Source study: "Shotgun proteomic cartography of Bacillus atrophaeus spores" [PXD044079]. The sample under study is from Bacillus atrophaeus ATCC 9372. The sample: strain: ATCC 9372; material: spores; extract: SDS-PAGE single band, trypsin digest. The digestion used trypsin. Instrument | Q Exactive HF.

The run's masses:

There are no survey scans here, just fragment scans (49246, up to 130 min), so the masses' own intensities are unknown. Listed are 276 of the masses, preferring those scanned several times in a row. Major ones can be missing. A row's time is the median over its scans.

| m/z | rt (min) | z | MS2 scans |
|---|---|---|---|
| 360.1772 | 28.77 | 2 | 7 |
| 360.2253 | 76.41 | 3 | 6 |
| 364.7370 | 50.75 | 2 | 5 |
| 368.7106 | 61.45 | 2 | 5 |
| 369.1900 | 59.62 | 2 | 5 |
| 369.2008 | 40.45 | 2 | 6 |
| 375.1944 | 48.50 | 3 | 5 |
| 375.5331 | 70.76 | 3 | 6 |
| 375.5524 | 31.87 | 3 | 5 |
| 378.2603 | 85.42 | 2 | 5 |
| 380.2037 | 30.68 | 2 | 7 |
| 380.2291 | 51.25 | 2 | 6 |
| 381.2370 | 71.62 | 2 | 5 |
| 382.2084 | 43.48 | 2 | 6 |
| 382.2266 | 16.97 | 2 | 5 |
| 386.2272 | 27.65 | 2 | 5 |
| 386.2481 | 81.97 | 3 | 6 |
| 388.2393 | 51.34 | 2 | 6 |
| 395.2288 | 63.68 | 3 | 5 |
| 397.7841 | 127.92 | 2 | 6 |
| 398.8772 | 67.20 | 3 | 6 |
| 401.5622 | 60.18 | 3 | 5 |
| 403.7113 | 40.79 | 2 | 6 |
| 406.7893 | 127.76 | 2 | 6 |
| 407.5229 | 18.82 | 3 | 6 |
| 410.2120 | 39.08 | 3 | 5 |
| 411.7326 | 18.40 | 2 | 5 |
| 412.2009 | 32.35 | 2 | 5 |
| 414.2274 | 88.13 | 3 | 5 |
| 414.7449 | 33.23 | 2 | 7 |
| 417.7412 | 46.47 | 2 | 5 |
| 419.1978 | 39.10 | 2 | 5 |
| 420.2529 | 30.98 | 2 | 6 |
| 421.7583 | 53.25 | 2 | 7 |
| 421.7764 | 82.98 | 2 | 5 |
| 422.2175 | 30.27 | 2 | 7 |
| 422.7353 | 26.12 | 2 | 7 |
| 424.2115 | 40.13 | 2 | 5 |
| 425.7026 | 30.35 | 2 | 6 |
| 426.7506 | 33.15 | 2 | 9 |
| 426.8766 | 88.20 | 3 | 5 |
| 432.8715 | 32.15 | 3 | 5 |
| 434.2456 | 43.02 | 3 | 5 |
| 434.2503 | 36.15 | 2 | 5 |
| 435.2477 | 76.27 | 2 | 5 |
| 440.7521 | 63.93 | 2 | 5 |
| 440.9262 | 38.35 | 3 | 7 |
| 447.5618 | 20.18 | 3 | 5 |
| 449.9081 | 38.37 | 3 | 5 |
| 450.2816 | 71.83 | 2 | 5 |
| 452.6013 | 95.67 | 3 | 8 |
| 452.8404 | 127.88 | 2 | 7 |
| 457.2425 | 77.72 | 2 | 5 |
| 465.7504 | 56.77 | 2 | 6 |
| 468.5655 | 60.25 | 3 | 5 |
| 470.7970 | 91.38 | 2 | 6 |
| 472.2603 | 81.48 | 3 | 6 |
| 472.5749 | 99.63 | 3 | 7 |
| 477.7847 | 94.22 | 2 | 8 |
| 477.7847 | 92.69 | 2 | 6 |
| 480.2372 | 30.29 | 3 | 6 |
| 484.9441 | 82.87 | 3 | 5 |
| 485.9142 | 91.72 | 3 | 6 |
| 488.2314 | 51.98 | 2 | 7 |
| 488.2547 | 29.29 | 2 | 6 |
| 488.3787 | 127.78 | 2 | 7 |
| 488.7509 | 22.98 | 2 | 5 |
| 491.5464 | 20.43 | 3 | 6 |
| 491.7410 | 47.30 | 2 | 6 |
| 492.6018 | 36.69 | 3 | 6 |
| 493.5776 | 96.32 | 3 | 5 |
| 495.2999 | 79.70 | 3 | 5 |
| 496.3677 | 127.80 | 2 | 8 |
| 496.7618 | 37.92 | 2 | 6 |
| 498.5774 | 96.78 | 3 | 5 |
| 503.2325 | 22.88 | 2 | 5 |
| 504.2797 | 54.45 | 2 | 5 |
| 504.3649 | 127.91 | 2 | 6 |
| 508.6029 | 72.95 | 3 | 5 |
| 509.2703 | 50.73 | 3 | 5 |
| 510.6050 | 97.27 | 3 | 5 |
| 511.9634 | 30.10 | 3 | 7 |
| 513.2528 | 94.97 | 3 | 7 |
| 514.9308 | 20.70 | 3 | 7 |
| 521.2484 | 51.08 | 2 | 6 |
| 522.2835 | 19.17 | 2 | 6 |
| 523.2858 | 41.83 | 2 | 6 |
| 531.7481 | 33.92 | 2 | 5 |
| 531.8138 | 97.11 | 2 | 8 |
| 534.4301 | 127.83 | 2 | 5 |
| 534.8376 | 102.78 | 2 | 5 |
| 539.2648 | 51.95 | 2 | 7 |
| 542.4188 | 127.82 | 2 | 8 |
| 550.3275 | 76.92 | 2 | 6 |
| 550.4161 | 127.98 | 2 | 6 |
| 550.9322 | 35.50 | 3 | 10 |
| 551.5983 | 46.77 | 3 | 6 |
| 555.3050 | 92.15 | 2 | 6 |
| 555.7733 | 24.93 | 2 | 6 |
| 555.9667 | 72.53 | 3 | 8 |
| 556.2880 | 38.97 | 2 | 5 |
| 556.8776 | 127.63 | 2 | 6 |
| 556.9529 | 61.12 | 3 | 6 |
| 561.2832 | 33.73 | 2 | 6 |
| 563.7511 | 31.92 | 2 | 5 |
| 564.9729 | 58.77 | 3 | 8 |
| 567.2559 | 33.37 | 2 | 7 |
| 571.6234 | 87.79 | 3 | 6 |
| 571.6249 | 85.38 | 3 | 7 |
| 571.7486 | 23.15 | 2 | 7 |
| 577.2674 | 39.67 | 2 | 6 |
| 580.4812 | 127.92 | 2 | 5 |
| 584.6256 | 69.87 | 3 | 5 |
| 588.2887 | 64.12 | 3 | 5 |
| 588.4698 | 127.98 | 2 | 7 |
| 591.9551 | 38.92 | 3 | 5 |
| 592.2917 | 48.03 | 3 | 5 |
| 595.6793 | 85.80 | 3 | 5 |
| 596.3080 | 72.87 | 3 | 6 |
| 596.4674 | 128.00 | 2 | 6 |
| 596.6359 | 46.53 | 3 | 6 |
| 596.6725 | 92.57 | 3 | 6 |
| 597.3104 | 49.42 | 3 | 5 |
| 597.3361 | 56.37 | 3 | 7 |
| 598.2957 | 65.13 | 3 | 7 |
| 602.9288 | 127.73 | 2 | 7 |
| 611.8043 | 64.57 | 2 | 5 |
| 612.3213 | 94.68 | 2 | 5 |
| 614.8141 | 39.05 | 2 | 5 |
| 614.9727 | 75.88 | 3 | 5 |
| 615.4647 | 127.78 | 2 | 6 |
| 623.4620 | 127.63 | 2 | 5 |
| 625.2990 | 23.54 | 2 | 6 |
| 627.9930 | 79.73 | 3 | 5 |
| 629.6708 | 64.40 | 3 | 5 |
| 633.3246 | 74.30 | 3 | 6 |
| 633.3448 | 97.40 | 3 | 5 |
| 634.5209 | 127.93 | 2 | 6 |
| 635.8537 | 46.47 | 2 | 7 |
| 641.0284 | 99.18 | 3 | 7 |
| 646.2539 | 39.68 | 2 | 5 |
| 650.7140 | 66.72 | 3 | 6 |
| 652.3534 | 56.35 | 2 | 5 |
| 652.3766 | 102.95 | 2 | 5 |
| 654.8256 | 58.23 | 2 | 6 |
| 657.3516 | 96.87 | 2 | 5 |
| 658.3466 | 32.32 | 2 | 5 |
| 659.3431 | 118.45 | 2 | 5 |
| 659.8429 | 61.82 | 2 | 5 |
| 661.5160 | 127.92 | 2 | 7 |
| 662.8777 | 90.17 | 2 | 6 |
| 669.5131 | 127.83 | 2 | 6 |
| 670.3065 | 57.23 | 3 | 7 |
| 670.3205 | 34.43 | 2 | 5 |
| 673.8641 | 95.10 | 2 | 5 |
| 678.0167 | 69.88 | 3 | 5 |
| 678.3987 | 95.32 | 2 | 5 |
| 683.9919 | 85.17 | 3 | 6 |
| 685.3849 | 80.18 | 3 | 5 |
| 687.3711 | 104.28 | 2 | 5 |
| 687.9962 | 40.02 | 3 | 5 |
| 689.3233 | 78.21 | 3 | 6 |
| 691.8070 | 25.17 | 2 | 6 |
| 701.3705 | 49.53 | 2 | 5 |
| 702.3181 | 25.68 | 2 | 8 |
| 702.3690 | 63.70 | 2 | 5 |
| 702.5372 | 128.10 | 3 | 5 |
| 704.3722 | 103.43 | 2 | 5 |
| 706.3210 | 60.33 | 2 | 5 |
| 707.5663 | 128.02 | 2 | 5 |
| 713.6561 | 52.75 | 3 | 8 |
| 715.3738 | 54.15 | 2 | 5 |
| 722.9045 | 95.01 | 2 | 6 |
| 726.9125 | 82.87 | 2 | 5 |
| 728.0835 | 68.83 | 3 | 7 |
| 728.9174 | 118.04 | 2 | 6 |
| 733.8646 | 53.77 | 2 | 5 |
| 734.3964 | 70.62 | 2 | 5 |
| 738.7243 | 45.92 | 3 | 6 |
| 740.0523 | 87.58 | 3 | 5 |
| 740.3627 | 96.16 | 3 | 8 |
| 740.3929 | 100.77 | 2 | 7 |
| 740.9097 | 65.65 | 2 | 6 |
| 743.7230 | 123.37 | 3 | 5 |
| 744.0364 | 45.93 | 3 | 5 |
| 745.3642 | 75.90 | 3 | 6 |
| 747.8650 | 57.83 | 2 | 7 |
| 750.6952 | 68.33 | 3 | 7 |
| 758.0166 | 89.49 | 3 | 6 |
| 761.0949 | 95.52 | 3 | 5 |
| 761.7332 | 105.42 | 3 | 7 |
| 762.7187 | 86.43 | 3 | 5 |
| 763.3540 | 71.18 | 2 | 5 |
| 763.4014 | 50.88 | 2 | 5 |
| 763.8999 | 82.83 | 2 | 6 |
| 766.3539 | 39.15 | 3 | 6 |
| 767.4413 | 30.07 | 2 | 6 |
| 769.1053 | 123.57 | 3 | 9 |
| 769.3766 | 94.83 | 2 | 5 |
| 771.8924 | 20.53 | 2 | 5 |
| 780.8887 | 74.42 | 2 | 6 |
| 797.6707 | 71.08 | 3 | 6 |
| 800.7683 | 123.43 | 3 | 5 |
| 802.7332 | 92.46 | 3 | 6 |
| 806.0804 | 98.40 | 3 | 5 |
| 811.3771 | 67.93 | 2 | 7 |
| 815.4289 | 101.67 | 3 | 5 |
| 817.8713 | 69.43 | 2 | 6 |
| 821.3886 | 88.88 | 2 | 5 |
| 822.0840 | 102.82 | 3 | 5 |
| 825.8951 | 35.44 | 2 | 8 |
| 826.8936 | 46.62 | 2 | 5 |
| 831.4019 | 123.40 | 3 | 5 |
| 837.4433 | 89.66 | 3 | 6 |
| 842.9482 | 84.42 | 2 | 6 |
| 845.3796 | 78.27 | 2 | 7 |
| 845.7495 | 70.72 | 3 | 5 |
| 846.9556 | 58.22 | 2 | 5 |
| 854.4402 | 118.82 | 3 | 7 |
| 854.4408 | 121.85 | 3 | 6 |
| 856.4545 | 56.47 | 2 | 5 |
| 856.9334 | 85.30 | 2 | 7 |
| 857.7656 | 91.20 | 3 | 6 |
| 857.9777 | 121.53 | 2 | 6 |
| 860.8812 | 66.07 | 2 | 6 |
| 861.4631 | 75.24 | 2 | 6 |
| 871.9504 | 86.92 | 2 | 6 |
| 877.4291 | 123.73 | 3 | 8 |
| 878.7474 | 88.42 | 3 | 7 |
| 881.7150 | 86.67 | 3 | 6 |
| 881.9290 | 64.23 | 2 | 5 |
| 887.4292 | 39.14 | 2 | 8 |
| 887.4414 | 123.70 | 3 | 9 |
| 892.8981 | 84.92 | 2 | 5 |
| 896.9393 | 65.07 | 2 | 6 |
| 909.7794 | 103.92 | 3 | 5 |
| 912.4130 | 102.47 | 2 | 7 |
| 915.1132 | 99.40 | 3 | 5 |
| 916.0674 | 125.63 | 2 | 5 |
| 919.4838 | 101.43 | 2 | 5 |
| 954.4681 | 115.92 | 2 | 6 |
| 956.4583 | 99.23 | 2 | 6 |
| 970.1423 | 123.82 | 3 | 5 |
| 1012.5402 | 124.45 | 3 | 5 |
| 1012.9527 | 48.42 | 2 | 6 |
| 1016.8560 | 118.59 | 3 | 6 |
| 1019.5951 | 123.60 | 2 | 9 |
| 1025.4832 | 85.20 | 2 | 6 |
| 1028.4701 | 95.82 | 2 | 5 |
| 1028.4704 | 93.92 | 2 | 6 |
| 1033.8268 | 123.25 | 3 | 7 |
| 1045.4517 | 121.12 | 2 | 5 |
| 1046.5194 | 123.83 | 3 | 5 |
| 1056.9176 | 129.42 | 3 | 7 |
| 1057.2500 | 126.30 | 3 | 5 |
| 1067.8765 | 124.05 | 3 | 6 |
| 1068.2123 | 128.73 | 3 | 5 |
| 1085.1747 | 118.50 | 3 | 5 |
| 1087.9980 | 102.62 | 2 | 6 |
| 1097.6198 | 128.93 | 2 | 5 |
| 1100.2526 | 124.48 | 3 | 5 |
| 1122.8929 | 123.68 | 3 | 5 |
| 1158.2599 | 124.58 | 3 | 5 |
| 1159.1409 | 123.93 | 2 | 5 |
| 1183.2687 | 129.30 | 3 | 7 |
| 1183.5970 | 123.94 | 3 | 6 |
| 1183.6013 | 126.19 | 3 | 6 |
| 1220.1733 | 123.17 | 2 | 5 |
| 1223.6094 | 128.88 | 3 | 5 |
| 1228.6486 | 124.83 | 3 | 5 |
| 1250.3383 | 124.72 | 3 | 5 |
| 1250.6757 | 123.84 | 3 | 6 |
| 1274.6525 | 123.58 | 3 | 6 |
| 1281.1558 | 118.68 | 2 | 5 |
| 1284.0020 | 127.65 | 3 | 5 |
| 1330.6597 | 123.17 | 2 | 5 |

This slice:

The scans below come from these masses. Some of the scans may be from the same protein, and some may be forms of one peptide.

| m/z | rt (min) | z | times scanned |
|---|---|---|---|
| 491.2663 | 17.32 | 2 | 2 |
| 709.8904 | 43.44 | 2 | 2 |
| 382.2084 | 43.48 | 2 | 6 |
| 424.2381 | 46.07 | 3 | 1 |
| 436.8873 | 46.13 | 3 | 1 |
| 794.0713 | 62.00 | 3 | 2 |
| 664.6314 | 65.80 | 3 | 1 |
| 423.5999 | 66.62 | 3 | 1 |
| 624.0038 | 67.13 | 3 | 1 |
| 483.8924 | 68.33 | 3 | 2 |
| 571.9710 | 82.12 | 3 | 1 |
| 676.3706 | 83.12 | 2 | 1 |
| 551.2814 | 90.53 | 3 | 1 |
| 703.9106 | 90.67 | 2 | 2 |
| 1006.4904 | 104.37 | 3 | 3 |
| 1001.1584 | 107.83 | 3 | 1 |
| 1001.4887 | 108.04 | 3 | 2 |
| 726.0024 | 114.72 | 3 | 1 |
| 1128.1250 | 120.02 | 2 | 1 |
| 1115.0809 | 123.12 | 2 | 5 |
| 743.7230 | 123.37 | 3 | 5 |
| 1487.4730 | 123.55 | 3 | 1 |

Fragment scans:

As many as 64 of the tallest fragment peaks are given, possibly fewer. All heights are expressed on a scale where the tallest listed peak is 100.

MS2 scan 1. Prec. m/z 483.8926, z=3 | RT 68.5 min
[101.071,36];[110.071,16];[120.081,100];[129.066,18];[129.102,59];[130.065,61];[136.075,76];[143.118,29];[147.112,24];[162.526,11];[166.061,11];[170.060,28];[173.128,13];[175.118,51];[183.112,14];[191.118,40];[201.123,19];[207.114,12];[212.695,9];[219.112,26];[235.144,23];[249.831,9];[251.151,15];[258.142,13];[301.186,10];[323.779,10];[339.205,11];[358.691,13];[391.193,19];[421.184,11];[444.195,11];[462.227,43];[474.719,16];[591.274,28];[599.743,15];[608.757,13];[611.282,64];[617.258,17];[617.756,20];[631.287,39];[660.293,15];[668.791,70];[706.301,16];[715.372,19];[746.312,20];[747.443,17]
Best hit: IDMRDIDEATDR
Est. probability: 0.99
Source protein: ATP-dependent zinc metalloprotease FtsH (ftsH, A0ABN3ZFS3)
Assigned peaks:
y_11++ 668.791
y_10++ 611.282
y_1 175.118
y_4 462.227
b_5 631.287
y_5 591.274
a_2 201.123
y_3 391.193
y_6 706.301

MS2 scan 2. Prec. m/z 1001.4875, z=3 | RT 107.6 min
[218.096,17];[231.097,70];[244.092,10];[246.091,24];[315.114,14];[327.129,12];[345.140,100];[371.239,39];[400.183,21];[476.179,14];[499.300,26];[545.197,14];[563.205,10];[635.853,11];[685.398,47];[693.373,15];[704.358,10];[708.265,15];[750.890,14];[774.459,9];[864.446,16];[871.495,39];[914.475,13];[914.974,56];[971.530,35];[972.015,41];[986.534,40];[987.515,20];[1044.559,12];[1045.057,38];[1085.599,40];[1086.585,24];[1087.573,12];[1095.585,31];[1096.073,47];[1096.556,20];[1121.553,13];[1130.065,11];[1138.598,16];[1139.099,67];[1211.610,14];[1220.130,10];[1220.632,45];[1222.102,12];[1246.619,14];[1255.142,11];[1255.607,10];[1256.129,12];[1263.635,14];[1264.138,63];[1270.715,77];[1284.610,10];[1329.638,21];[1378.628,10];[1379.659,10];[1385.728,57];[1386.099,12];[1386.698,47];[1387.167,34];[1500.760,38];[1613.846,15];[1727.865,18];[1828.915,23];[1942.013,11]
Best hit: TENMSYSTFITNLDN(deam)GKVDSVSVQPVR
Est. probability: 0.99
Source protein: ATP-dependent zinc metalloprotease FtsH (ftsH, A0ABN3ZFS3)
Assigned peaks:
b_3 345.140
y_12 1270.715
b_2 231.097
y_21++ 1139.099
y_23++ 1264.138
y_13 1385.728
y_17++ 914.974
y_6 685.398
y_25++ 1386.698
y_22++ 1220.632
y_9 986.534
y_10 1085.599
y_8 871.495
y_3 371.239
y_14 1500.760
y_19++ 1045.057
y_18++ 971.530
y_20++ 1095.585
y_4 499.300
y_20-H2O++ 1086.585
int NM 246.091
y_17 1828.915
y_24++ 1329.638
y_16 1727.865
int NM-CO 218.096
y_16++ 864.446
b_6-H2O 708.265
y_15 1613.846
y_13++ 693.373
b_5-H2O 545.197
y_22-H2O++ 1211.610
b_4 476.179
y_14++ 750.890
b_3-H2O 327.129
y_21-H2O++ 1130.065
y_18 1942.013
y_12++ 635.853
y_23-H2O++ 1255.142
y_23-NH3++ 1255.607
b_5 563.205
int EN 244.092

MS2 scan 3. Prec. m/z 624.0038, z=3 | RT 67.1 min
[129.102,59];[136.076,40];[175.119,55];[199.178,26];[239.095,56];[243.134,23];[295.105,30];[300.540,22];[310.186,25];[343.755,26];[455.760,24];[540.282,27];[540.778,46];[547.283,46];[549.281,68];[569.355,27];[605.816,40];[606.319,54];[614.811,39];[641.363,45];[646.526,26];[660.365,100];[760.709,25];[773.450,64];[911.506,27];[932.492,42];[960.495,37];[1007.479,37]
Best hit: RGGASVLMSTHILATAER
Est. probability: 0.90
Source protein: ABC transporter (ATP-binding protein) (BATR1942_02650, A0ABM5LUE4)
Assigned peaks:
y_6 660.365
b_11++ 549.281
y_7 773.450
y_1 175.119
y_11-H2O++ 606.319
y_5 547.283
b_7 641.363
a_10 932.492
b_12++ 605.816
b_10 960.495
b_11-H2O++ 540.282
y_8++ 455.760

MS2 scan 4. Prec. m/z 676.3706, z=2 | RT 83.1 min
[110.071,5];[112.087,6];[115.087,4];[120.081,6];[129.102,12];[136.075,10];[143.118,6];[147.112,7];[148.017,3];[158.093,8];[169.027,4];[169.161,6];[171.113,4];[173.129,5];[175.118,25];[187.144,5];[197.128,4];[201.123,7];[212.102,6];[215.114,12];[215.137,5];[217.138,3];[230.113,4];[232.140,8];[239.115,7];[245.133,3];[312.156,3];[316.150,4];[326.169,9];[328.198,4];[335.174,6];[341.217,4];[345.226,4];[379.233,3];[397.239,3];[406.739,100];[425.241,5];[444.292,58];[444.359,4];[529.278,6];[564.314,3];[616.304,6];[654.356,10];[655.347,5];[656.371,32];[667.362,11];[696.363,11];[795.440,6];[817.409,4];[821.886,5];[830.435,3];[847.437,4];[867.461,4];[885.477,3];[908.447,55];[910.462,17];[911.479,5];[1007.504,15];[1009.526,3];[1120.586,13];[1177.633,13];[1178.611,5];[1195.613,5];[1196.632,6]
Best hit: (pyro)-QITVDRPDVIGR
Est. probability: 0.99
Source protein: ATP-dependent zinc metalloprotease FtsH (ftsH, A0ABN3ZFS3)
Assigned peaks:
y_7++ 406.739
y_4 444.292
b_8 908.447
y_6 656.371
y_1 175.118
y_8-NH3 910.462
b_9 1007.504
b_11 1177.633
b_10 1120.586
y_2-NH3 215.114
b_6 696.363
precursor-H2O++ 667.362
b_3 326.169
y_2 232.140
y_1-NH3 158.093
int TV 201.123
immonium R-NH3 112.087
int IG-CO 143.118
y_7-NH3 795.440
int IT-CO 187.144
int TV-CO 173.129
b_4 425.241
int IT 215.137
y_3 345.226
int TVD 316.150
y_3-NH3 328.198
int IG 171.113
a_2 197.128
y_9-NH3 1009.526
y_10++ 564.314
int PDV 312.156

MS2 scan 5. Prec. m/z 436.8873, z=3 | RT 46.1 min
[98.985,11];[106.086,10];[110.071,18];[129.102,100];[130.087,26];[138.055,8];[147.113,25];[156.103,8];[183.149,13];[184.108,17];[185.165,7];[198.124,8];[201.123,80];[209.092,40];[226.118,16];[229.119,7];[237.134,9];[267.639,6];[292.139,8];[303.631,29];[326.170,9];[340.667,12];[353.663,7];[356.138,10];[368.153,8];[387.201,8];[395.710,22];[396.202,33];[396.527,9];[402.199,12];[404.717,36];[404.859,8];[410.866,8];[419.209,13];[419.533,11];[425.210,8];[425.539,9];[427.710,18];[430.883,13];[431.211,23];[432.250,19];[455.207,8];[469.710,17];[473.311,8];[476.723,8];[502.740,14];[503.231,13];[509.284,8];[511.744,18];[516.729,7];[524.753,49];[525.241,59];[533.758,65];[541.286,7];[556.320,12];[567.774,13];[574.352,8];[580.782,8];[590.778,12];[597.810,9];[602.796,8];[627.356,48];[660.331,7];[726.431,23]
Best hit: NKPLDETVNLK with a calcium ion in place of two protons (+37.947 Da); the site is not settled
Est. probability: 0.90
Source protein: ATP-dependent zinc metalloprotease FtsH (ftsH, A0ABN3ZFS3)
Assigned peaks:
y_1-H2O 129.102
y_9++ 533.758
b_9++ 525.241
y_9-H2O++ 524.753
b_5++ 303.631
y_1-NH3 130.087
y_1 147.113
precursor-NH3+++ 431.211
b_2-NH3 226.118
precursor-H2O+++ 430.883
y_10++ 597.810
b_6++ 368.153
y_4 473.311
y_5 574.352
y_8-NH3++ 476.723
b_9-NH3++ 516.729

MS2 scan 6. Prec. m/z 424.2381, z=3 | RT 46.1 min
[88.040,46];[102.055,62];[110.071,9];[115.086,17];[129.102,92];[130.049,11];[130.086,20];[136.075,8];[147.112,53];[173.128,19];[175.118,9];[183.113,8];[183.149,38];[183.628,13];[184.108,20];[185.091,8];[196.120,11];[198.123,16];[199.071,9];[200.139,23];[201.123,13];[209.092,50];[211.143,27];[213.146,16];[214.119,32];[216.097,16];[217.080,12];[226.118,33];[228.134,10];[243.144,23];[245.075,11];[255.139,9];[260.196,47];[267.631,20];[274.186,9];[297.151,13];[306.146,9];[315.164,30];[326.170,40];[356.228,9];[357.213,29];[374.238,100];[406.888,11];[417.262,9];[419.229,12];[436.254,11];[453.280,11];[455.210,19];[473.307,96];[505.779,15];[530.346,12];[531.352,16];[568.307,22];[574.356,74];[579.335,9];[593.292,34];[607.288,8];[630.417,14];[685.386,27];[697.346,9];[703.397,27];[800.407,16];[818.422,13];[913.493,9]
Relative to scan 5, the neutral mass is about 37.95 Da lighter. Shared peaks include that scan's y_1, y_4 and y_5.
Best hit: NKPLDETVNLK
Est. probability: 0.99
Source protein: ATP-dependent zinc metalloprotease FtsH (ftsH, A0ABN3ZFS3)
Assigned peaks:
y_3 374.238
y_4 473.307
y_1-H2O 129.102
y_5 574.356
immonium E 102.055
y_1 147.112
y_2 260.196
immonium D 88.040
int PLD 326.170
int PL-CO 183.149
b_2-NH3 226.118
int VN 214.119
int TVN 315.164
y_3-NH3 357.213
y_6 703.397
y_6-H2O 685.386
int PL 211.143
int NL-CO 200.139
b_2 243.144
b_5 568.307
y_1-NH3 130.086
int PLDE 455.210
int TV-CO 173.128
y_7-H2O 800.407
y_9-H2O++ 505.779
int TV 201.123
y_7 818.422
int DE-CO 217.080
int DE 245.075
b_4-NH3 436.254
b_4 453.280
int NL 228.134
b_6 697.346
y_8-H2O 913.493
y_3-H2O 356.228
int TV-H2O 183.113

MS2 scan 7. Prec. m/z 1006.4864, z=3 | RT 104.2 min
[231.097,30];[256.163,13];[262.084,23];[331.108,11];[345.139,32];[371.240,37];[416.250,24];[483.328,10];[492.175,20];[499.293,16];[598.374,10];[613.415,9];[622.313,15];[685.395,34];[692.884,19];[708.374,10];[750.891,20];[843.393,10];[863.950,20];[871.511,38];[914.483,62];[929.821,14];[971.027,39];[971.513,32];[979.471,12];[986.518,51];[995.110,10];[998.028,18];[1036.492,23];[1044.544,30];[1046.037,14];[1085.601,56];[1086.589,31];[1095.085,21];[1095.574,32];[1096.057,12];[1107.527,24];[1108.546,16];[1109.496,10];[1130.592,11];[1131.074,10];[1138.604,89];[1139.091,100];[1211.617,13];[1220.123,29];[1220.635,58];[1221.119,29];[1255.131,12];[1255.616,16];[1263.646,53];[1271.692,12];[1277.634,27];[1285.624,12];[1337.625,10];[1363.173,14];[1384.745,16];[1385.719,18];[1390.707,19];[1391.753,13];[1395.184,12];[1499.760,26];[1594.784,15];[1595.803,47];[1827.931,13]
Compared with scan 2, this peptide measures about 15.00 Da heavier. Shared peaks include scan 2's b_2, b_3, y_3, y_4, y_6, y_8, y_9 and y_10.
Best hit: TENM(ox)SYSTFITNLDNGKVDSVSVQPVR
Est. probability: 0.99
Source protein: ATP-dependent zinc metalloprotease FtsH (ftsH, A0ABN3ZFS3)
Assigned peaks:
y_21++ 1138.604
y_17++ 914.483
y_22++ isotope 1220.635
y_10 1085.601
y_23++ 1263.646
y_9 986.518
y_18++ 971.027
y_8 871.511
y_3 371.240
y_6 685.395
b_3 345.139
y_20-NH3++ 1086.589
y_19++ 1044.544
b_2 231.097
y_22++ 1220.123
y_14 1499.760
int NM(ox) 262.084
y_20++ 1095.085
y_16++ 863.950
b_4 492.175
y_13++ 692.884
y_4 499.293
y_13 1384.745
y_22-NH3++ 1211.617
y_17 1827.931
y_23-NH3++ 1255.131
y_5 598.374

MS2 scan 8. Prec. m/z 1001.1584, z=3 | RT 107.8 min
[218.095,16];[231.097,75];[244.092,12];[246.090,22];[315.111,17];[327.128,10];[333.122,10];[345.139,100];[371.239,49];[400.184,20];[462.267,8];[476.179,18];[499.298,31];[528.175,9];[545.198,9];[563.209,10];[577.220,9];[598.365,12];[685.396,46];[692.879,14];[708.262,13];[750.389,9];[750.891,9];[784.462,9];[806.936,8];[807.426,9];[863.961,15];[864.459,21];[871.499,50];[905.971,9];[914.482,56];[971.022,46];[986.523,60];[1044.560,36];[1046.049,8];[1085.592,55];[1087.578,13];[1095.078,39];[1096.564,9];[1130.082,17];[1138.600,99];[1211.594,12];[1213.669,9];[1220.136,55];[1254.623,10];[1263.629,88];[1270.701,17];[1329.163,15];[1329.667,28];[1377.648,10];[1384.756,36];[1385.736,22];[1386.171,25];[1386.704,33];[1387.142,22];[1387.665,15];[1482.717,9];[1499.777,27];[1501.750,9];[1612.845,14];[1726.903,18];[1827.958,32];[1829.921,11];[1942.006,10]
Compared with scan 2, this peptide measures about 0.99 Da lighter. The peaks in common include that scan's b_5, y_3, y_4, y_6, y_8, y_9, y_10 and y_12. Shifted by that mass, divided by the ion's charge: that scan's y_13 to 1384.756, y_13++ to 692.879, y_14 to 1499.777, y_14++ to 750.389, y_15 to 1612.845.
Best hit: TENMSYSTFITNLDNGKVDSVSVQPVR
Est. probability: 0.99
Source protein: ATP-dependent zinc metalloprotease FtsH (ftsH, A0ABN3ZFS3)
Assigned peaks:
b_3 345.139
y_21++ 1138.600
y_23++ 1263.629
b_2 231.097
y_9 986.523
y_17++ 914.482
y_10 1085.592
y_22++ 1220.136
y_8 871.499
y_3 371.239
y_18++ 971.022
y_6 685.396
y_20++ 1095.078
y_13 1384.756
y_19++ 1044.560
y_17 1827.958
y_4 499.298
y_24++ isotope 1329.667
y_14 1499.777
y_25++ 1386.171
int NM 246.090
y_16++ isotope 864.459
int LDNG 400.184
b_4 476.179
y_16 1726.903
int NMS-H2O 315.111
y_21-NH3++ 1130.082
y_12 1270.701
int NM-CO 218.095
y_24++ 1329.163
y_16++ 863.961
y_15 1612.845
y_13++ 692.879
b_6-H2O 708.262
y_5 598.365
int EN 244.092
y_23-H2O++ 1254.623
b_5 563.209
b_3-H2O 327.128
int NMS 333.122
b_5-H2O 545.198
y_7 784.462
y_17-NH3++ 905.971
y_14++ isotope 750.891
y_14++ 750.389
y_15++ 806.936

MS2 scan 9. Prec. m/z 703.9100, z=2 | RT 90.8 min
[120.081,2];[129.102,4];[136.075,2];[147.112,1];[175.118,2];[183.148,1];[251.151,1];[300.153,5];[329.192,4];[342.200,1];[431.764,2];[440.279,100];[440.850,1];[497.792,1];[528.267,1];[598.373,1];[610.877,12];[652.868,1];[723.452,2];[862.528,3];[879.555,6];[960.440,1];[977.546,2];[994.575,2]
Best hit: ADILDPALLRPGR
Est. probability: 0.99
Source protein: ATP-dependent zinc metalloprotease FtsH (ftsH, A0ABN3ZFS3)
Assigned peaks:
y_8++ 440.279
y_11++ 610.877
y_8 879.555
b_3 300.153
y_3 329.192
y_8-NH3 862.528
y_1 175.118
y_8-NH3++ 431.764
y_9-NH3 977.546
y_9 994.575
int DIL 342.200
y_5 598.373
b_5 528.267
y_9++ 497.792

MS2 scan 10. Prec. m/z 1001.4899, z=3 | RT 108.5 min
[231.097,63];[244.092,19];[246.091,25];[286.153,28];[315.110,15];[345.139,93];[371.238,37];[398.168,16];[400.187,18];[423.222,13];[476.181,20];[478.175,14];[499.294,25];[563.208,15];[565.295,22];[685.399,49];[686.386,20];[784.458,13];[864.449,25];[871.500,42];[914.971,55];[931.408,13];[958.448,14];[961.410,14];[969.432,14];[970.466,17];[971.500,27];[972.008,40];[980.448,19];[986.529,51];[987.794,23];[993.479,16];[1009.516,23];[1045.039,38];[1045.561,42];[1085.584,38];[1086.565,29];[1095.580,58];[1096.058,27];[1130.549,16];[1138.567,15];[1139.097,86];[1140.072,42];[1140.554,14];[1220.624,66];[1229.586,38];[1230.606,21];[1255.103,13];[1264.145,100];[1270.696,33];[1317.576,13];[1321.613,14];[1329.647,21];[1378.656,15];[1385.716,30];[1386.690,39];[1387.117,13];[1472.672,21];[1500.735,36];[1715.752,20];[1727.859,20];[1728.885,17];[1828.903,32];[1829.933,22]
The same precursor as scan 2. Shared peaks include that scan's y_17++, y_19++, y_20++, y_21++, y_22++, y_23++, y_24++ and y_25++.
Best hit: TENMSYSTFITNLDN(deam)GKVDSVSVQPVR
Est. probability: 0.98
Source protein: ATP-dependent zinc metalloprotease FtsH (ftsH, A0ABN3ZFS3)
Assigned peaks:
y_23++ 1264.145
b_3 345.139
y_21++ 1139.097
y_22++ 1220.624
b_2 231.097
y_20++ 1095.580
y_17++ 914.971
y_9 986.529
y_6 685.399
y_8 871.500
y_18++ isotope 972.008
y_25++ 1386.690
y_10 1085.584
y_19++ 1045.039
y_3 371.238
y_12 1270.696
y_13 1385.716
y_20-H2O++ 1086.565
y_18++ 971.500
int NM 246.091
y_4 499.294
y_16++ 864.449
y_24++ 1329.647
y_16 1727.859
b_4 476.181
int EN 244.092
b_5 563.208
y_7 784.458

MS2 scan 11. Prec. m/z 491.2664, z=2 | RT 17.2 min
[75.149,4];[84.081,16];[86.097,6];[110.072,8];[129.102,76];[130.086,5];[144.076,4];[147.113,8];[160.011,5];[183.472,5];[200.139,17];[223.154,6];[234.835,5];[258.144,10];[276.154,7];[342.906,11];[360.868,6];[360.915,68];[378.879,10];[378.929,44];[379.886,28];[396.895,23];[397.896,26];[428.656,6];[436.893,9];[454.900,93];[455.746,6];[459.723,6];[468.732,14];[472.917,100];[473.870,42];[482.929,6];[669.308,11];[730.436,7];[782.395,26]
Best hit: AKLYTEEK
Est. probability: 0.90
Source protein: ATP-dependent zinc metalloprotease FtsH (ftsH, A0ABN3ZFS3)
Assigned peaks:
y_1-H2O 129.102
y_6 782.395
b_2 200.139
immonium K-NH3 84.081
y_5 669.308
y_2-H2O 258.144
y_1 147.113
y_2 276.154
immonium L/I 86.097
y_7++ 455.746
y_1-NH3 130.086

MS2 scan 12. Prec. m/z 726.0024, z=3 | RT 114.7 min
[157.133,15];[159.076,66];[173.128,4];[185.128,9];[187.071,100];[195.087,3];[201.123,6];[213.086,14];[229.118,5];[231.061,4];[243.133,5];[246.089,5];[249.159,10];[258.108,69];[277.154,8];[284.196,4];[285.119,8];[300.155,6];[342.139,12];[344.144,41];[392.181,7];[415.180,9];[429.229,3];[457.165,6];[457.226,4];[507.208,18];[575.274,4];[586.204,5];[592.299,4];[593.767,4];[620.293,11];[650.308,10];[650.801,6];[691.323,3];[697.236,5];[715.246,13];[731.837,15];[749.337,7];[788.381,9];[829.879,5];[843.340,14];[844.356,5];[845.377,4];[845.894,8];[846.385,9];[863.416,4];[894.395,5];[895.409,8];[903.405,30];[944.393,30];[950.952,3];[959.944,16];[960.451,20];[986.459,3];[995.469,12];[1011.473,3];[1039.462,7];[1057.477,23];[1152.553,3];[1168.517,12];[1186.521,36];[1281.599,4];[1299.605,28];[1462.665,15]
Best hit: DAALDDLYIELTKEEDGHE
Est. probability: 0.99
Source protein: ABC transporter (ATP-binding protein) (BATR1942_02650, A0ABM5LUE4)
Assigned peaks:
b_2 187.071
b_3 258.108
a_2 159.076
int LDD 344.144
y_10 1186.521
y_15++ 903.405
y_8 944.393
y_11 1299.605
y_9 1057.477
y_16++ isotope 960.451
int DDLY 507.208
y_16++ 959.944
y_12++ 731.837
y_12 1462.665
int AL-CO 157.133
y_7 843.340
y_6 715.246
y_17++ 995.469
y_3 342.139
y_10-H2O 1168.517
int LY-CO 249.159
y_11++ 650.308
y_13++ 788.381
int AL 185.128
int ALDD 415.180
y_2 285.119
y_14++ 845.894
int LY 277.154
int DLY 392.181
y_9-H2O 1039.462
y_4 457.165
int LD-CO 201.123
int ALD 300.155
y_6-H2O 697.236
int LD 229.118
y_15-H2O++ 894.395
int IE 243.133
y_5 586.204
y_10++ 593.767
int DD 231.061
int LDDL 457.226
y_11-H2O 1281.599
y_17-H2O++ 986.459
y_16-H2O++ 950.952
int GH 195.087

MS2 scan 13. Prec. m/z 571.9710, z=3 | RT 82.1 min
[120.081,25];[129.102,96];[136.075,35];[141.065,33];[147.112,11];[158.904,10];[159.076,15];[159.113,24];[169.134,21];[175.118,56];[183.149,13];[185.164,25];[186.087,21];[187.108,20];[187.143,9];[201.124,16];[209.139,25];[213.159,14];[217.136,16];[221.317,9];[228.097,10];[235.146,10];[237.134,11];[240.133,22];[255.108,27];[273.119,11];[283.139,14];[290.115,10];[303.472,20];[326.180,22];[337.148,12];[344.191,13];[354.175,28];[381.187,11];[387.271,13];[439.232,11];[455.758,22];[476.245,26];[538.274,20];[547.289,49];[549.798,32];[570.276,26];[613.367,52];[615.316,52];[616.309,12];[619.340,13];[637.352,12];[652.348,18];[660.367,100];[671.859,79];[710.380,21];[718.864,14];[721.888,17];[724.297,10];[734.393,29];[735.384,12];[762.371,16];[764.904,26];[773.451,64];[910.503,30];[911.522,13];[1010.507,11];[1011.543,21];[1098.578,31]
Against scan 3, the neutral mass is about 156.10 Da lighter. Shared peaks include scan 3's y_1, y_5, y_6, y_7 and y_8++.
Best hit: GGASVLMSTHILATAER
Est. probability: 0.99
Source protein: ABC transporter (ATP-binding protein) (BATR1942_02650, A0ABM5LUE4)
Assigned peaks:
y_6 660.367
y_12++ 671.859
y_7 773.451
y_1 175.118
y_11++ 615.316
y_5 547.289
int AS-H2O 141.065
y_10++ 549.798
y_10 1098.578
y_8 910.503
b_5-H2O 354.175
b_4-H2O 255.108
y_14++ 764.904
y_4 476.245
int VL-CO 185.164
int SV-CO 159.113
y_8++ 455.758
y_9 1011.543
b_3 186.087
int SV 187.108
int AS 159.076
int VL 213.159
b_7 616.309
b_4 273.119

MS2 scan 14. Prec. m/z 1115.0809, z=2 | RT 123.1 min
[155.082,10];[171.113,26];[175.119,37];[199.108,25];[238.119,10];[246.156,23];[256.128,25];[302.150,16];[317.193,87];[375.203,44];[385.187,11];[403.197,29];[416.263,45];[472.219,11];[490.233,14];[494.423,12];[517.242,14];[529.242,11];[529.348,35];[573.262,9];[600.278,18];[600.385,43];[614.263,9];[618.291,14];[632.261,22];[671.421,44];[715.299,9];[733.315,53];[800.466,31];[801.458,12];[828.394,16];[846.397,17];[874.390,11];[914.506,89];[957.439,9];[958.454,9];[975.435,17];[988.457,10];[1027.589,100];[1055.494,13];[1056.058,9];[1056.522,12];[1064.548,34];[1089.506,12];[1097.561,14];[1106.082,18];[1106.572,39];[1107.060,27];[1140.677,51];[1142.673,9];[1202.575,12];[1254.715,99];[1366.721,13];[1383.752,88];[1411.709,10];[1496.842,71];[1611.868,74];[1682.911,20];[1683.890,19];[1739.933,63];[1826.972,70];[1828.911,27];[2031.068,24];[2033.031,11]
Best hit: TPGFSGADLENLLNEAALVAAR
Est. probability: 0.99
Source protein: ATP-dependent zinc metalloprotease FtsH (ftsH, A0ABN3ZFS3)
Assigned peaks:
y_10 1027.589
y_12 1254.715
y_9 914.506
y_13 1383.752
y_3 317.193
y_15 1611.868
y_14 1496.842
y_18 1826.972
y_17 1739.933
b_8 733.315
y_11 1140.677
y_4 416.263
a_4 375.203
y_7 671.421
y_6 600.385
precursor-NH3++ 1106.572
y_1 175.119
y_5 529.348
y_21++ 1064.548
y_8 800.466
b_4 403.197
a_2 171.113
b_3 256.128
b_2 199.108
y_20 2031.068
y_2 246.156
y_16 1682.911
b_7-H2O 600.278
precursor-H2O++ 1106.082
b_9 846.397
b_10 975.435
int PGF 302.150
b_9-H2O 828.394
b_7 618.291
b_5 490.233
int PGFSGA 517.242
y_13-NH3 1366.721
b_12 1202.575
b_4-H2O 385.187
b_5-H2O 472.219
b_6-H2O 529.242
int PG 155.082
b_14-H2O 1411.709
b_3-H2O 238.119
b_8-H2O 715.299
y_21-NH3++ 1056.058
b_10-H2O 957.439

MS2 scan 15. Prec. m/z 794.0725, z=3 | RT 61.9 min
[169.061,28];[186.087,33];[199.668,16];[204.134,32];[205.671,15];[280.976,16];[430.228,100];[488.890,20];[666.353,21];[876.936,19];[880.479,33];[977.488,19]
Best hit: GQLKNYDKDQYFLTHVPEGK
Est. probability: 0.90
Source protein: ATP-dependent zinc metalloprotease FtsH (ftsH, A0ABN3ZFS3)
Assigned peaks:
y_4 430.228
b_2 186.087
y_8 880.479
y_2 204.134
b_2-NH3 169.061
y_6 666.353
y_16++ 977.488

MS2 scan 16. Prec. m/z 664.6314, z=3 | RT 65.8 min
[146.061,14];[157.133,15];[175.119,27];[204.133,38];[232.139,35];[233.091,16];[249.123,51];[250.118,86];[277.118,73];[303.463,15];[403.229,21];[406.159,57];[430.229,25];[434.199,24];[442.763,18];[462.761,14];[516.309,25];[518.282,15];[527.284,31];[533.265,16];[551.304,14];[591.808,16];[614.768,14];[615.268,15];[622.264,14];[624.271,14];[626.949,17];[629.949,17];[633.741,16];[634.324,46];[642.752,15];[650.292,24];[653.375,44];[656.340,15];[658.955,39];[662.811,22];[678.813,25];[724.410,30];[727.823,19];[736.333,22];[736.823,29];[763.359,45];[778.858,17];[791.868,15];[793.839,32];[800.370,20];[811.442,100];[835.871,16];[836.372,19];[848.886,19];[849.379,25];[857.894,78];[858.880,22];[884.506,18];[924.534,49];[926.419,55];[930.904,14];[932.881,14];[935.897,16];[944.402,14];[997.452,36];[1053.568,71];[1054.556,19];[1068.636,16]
Best hit: NYDKDQYFLTHVPEGK with a calcium ion in place of two protons (+37.947 Da); the site is not settled
Est. probability: 0.30
Source protein: ATP-dependent zinc metalloprotease FtsH (ftsH, A0ABN3ZFS3), if the peptide is right
Assigned peaks:
a_2 250.118
y_14++ 857.894
precursor-NH3+++ 658.955
y_2 204.133
y_14-NH3++ 849.379
y_11++ 678.813
y_12++ 736.333
y_13++ 800.370
y_14-H2O++ 848.886
y_12-NH3++ 727.823
y_9++ 533.265
y_13-NH3++ 791.868
y_15-NH3++ 930.904

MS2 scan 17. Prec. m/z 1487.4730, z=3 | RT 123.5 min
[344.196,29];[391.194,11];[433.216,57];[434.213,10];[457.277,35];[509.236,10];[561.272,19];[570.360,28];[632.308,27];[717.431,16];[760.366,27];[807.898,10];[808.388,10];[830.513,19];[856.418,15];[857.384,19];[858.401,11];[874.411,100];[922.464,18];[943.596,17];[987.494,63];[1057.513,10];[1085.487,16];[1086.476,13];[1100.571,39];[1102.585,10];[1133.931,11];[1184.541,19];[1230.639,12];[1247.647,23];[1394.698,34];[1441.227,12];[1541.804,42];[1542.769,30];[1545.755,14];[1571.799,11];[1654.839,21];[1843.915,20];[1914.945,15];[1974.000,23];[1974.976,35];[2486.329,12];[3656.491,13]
Best hit: VEPAQETSGWVTFLTTIIPFVIIFILFFFLLNQAQGGGSR picked at isotope +3
Est. probability: 0.90
Source protein: ATP-dependent zinc metalloprotease FtsH (ftsH, A0ABN3ZFS3)
Assigned peaks:
y_9 874.411
y_10 987.494
y_5 433.216
y_14 1541.804
y_11 1100.571
int IPFV 457.277
y_13 1394.698
int PFV 344.196
int PFVII 570.360
y_7 632.308
y_8 760.366
b_18 1974.000
y_12 1247.647
y_15 1654.839
b_17-NH3 1843.915
b_11 1184.541
y_6 561.272
y_9-NH3 857.384
int PFVIIF 717.431
b_10 1085.487
b_14 1545.755

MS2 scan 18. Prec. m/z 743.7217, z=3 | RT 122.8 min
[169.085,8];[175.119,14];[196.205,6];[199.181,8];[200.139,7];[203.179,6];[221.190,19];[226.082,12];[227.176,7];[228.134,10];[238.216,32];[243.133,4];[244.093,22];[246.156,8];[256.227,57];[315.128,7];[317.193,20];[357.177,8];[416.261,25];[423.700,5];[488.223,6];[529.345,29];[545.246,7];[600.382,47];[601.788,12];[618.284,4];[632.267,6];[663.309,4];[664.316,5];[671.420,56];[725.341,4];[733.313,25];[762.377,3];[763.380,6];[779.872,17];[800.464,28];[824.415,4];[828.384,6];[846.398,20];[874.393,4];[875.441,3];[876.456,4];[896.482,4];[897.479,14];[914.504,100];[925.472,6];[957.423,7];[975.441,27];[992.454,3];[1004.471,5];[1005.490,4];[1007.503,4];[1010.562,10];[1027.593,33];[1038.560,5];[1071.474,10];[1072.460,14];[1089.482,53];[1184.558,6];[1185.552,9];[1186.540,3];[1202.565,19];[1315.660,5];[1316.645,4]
The same neutral mass as scan 14, in a different charge state and at about the same time. Shared peaks include scan 14's y_3, y_4, y_5, y_6, y_7, y_8, y_9 and y_10.
Best hit: TPGFSGADLENLLNEAALVAAR
Est. probability: 0.98
Source protein: ATP-dependent zinc metalloprotease FtsH (ftsH, A0ABN3ZFS3)
Assigned peaks:
y_9 914.504
y_7 671.420
b_11 1089.482
y_6 600.382
y_10 1027.593
y_5 529.345
y_8 800.464
b_10 975.441
y_4 416.261
b_8 733.313
int EN 244.093
y_3 317.193
b_9 846.398
b_12 1202.565
b_11-NH3 1072.460
y_1 175.119
y_9-NH3 897.479
int EN-H2O 226.082
y_10-NH3 1010.562
b_11-H2O 1071.474
a_3 228.134
b_12-NH3 1185.552
y_2 246.156
int LL-CO 199.181
int LEN 357.177
b_10-H2O 957.423
int NEA 315.128
int LL 227.176
b_12-H2O 1184.558
b_9-H2O 828.384
b_13 1315.660
int LE 243.133
b_7 618.284

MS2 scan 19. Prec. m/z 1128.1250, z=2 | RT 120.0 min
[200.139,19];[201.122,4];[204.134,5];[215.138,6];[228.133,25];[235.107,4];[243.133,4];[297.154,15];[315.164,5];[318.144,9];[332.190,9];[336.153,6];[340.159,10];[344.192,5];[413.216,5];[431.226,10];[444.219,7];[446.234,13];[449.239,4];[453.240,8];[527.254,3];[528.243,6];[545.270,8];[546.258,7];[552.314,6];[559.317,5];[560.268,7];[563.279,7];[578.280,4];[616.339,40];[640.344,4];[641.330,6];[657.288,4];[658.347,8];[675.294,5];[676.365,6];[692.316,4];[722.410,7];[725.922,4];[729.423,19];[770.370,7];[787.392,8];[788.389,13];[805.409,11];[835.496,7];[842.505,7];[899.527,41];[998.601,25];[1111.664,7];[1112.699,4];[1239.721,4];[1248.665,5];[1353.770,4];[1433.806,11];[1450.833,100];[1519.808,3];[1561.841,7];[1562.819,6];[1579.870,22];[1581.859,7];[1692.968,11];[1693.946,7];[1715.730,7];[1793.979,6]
Best hit: NISFTLEPNQIVGLIGLNGAGK
Est. probability: 0.99
Source protein: ABC transporter (ATP-binding protein) (BATR1942_02650, A0ABM5LUE4)
Assigned peaks:
y_15 1450.833
y_10 899.527
y_7 616.339
y_11 998.601
b_2 228.133
y_16 1579.870
a_2 200.139
y_8 729.423
b_3-H2O 297.154
y_5 446.234
b_7-NH3 788.389
y_17 1692.968
b_7 805.409
y_15-NH3 1433.806
int PNQ 340.159
int SFT-H2O 318.144
y_4 332.190
b_5-H2O 545.270
b_7-H2O 787.392
b_6-H2O 658.347
int PNQI 453.240
y_9 842.505
b_5 563.279
b_4-H2O 444.219
y_12 1111.664
b_5-NH3 546.258
int TL 215.138
int SFT 336.153
int PNQIV 552.314
b_6 676.365
b_3 315.164
y_2 204.134
y_6 559.317
int ISFT 449.239
y_15++ 725.922
y_14 1353.770
int IS 201.122
y_13 1239.721
int SF 235.107
int LE 243.133

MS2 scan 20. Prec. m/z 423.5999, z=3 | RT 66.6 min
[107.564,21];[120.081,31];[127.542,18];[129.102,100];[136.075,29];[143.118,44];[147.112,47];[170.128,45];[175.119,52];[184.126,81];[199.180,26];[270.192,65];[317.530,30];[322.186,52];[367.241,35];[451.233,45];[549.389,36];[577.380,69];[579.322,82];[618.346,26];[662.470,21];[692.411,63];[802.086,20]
Best hit: RLPPLLKEFR
Est. probability: 0.99
Source protein: ABC transporter (ATP-binding protein) (BATR1942_02650, A0ABM5LUE4)
Assigned peaks:
y_4 579.322
b_3++ 184.126
b_5 577.380
b_2 270.192
y_5 692.411
y_1 175.119
y_2 322.186
y_3 451.233
a_5 549.389
b_3 367.241
immonium F 120.081

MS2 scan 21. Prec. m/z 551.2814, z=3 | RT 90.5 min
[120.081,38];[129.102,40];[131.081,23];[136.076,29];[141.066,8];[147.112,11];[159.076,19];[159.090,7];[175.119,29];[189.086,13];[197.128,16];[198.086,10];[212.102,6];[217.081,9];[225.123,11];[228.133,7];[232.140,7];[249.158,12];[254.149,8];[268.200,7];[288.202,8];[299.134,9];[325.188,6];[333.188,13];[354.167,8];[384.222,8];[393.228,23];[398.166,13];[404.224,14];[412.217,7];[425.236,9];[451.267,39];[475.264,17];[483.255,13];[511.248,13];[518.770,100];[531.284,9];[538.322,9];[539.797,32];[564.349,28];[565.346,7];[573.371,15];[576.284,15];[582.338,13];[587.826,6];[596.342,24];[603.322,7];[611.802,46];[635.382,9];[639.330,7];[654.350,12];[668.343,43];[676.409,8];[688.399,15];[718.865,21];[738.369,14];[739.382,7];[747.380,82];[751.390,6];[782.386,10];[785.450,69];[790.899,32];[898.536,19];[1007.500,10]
Best hit: ASGTLADLREQFGMR
Est. probability: 0.99
Source protein: ABC transporter (ATP-binding protein) (BATR1942_02650, A0ABM5LUE4)
Assigned peaks:
y_8++ 518.770
y_13++ 747.380
y_10++ 611.802
y_11++ 668.343
immonium F 120.081
y_14++ 790.899
y_1 175.119
a_2 131.081
y_12++ 718.865
b_2 159.076
y_9++ 576.284
y_13-H2O++ 738.369
b_6-H2O 483.255
b_3-H2O 198.086
y_14-NH3++ 782.386
b_4-H2O 299.134
b_2-H2O 141.066
b_5-H2O 412.217

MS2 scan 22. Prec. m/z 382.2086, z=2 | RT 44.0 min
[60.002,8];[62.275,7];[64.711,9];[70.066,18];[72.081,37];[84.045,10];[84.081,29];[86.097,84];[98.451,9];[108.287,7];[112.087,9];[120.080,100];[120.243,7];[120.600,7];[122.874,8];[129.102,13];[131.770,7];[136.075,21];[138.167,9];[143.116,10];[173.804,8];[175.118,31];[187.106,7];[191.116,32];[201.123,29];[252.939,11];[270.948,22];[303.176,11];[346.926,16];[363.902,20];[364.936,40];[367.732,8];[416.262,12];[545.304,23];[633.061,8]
Best hit: FAELGAR
Est. probability: 0.98
Source protein: ATP-dependent zinc metalloprotease FtsH (ftsH, A0ABN3ZFS3)
Assigned peaks:
immonium F 120.080
immonium L/I 86.097
a_2 191.116
y_1 175.118
y_5 545.304
y_4 416.262
y_3 303.176
immonium E-H2O 84.045
immonium R-NH3 112.087

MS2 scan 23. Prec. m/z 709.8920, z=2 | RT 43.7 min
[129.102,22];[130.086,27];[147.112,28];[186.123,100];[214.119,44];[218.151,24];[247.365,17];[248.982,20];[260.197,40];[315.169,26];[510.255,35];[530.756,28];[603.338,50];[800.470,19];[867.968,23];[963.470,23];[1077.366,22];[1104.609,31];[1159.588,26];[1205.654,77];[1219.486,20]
Best hit: NVTGGYTRNPVLK
Est. probability: 0.99
Source protein: ABC transporter (ATP-binding protein) (BATR1942_02650, A0ABM5LUE4)
Assigned peaks:
a_2 186.123
y_11 1205.654
y_11++ 603.338
b_2 214.119
y_2 260.197
y_10 1104.609
y_1 147.112
b_10++ 530.756
y_1-NH3 130.086
b_3 315.169
b_11 1159.588
b_9 963.470
y_1-H2O 129.102

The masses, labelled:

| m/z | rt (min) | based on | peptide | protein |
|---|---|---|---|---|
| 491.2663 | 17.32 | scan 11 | AKLYTEEK | ftsH |
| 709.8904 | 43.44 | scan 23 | NVTGGYTRNPVLK | ABC transporter (ATP-binding protein) (A0ABM5LUE4) |
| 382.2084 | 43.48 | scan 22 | FAELGAR | ftsH |
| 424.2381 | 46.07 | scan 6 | NKPLDETVNLK | ftsH |
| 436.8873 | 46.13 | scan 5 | NKPLDETVNLK and a calcium ion in place of two protons (+37.947 Da), position not fixed by the fragments | ftsH |
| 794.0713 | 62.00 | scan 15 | GQLKNYDKDQYFLTHVPEGK | ftsH |
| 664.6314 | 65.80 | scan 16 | NYDKDQYFLTHVPEGK, carrying a calcium ion in place of two protons (+37.947 Da) at an undetermined site (only a guess) | ftsH, if the peptide is right |
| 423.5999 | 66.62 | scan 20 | RLPPLLKEFR | ABC transporter (ATP-binding protein) (A0ABM5LUE4) |
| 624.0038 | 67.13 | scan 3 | RGGASVLMSTHILATAER | ABC transporter (ATP-binding protein) (A0ABM5LUE4) |
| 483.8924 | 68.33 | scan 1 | IDMRDIDEATDR | ftsH |
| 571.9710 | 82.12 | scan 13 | GGASVLMSTHILATAER | ABC transporter (ATP-binding protein) (A0ABM5LUE4) |
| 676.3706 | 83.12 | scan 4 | (pyro)-QITVDRPDVIGR | ftsH |
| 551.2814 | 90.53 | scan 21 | ASGTLADLREQFGMR | ABC transporter (ATP-binding protein) (A0ABM5LUE4) |
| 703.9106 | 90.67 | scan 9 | ADILDPALLRPGR | ftsH |
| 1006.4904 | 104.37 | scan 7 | TENM(ox)SYSTFITNLDNGKVDSVSVQPVR | ftsH |
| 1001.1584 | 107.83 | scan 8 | TENMSYSTFITNLDNGKVDSVSVQPVR | ftsH |
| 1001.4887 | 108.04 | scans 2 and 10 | TENMSYSTFITNLDN(deam)GKVDSVSVQPVR | ftsH |
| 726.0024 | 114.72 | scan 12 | DAALDDLYIELTKEEDGHE | ABC transporter (ATP-binding protein) (A0ABM5LUE4) |
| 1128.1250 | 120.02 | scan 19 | NISFTLEPNQIVGLIGLNGAGK | ABC transporter (ATP-binding protein) (A0ABM5LUE4) |
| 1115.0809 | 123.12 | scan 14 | TPGFSGADLENLLNEAALVAAR | ftsH |
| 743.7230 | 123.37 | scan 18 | TPGFSGADLENLLNEAALVAAR | ftsH |
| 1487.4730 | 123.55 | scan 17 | VEPAQETSGWVTFLTTIIPFVIIFILFFFLLNQAQGGGSR picked at isotope +3 | ftsH |

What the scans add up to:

- Scans 1, 2, 4, 5, 6, 7, 8, 9, 10, 11, 14, 15, 17, 18 and 22: 10 peptides of ATP-dependent zinc metalloprotease FtsH (ftsH, A0ABN3ZFS3). These scans cover residues 32-58, 65-84, 100-139, 148-155, 186-192, 309-321, 325-336, 346-356, 362-383 and 389-400 of its 639 residues. Scan 16 may belong here too.
- Scans 3, 12, 13, 19, 20, 21 and 23: 7 peptides of ABC transporter (ATP-binding protein) (BATR1942_02650, A0ABM5LUE4). These scans cover residues 8-42, 114-123, 182-199 and 214-247 of its 247 residues.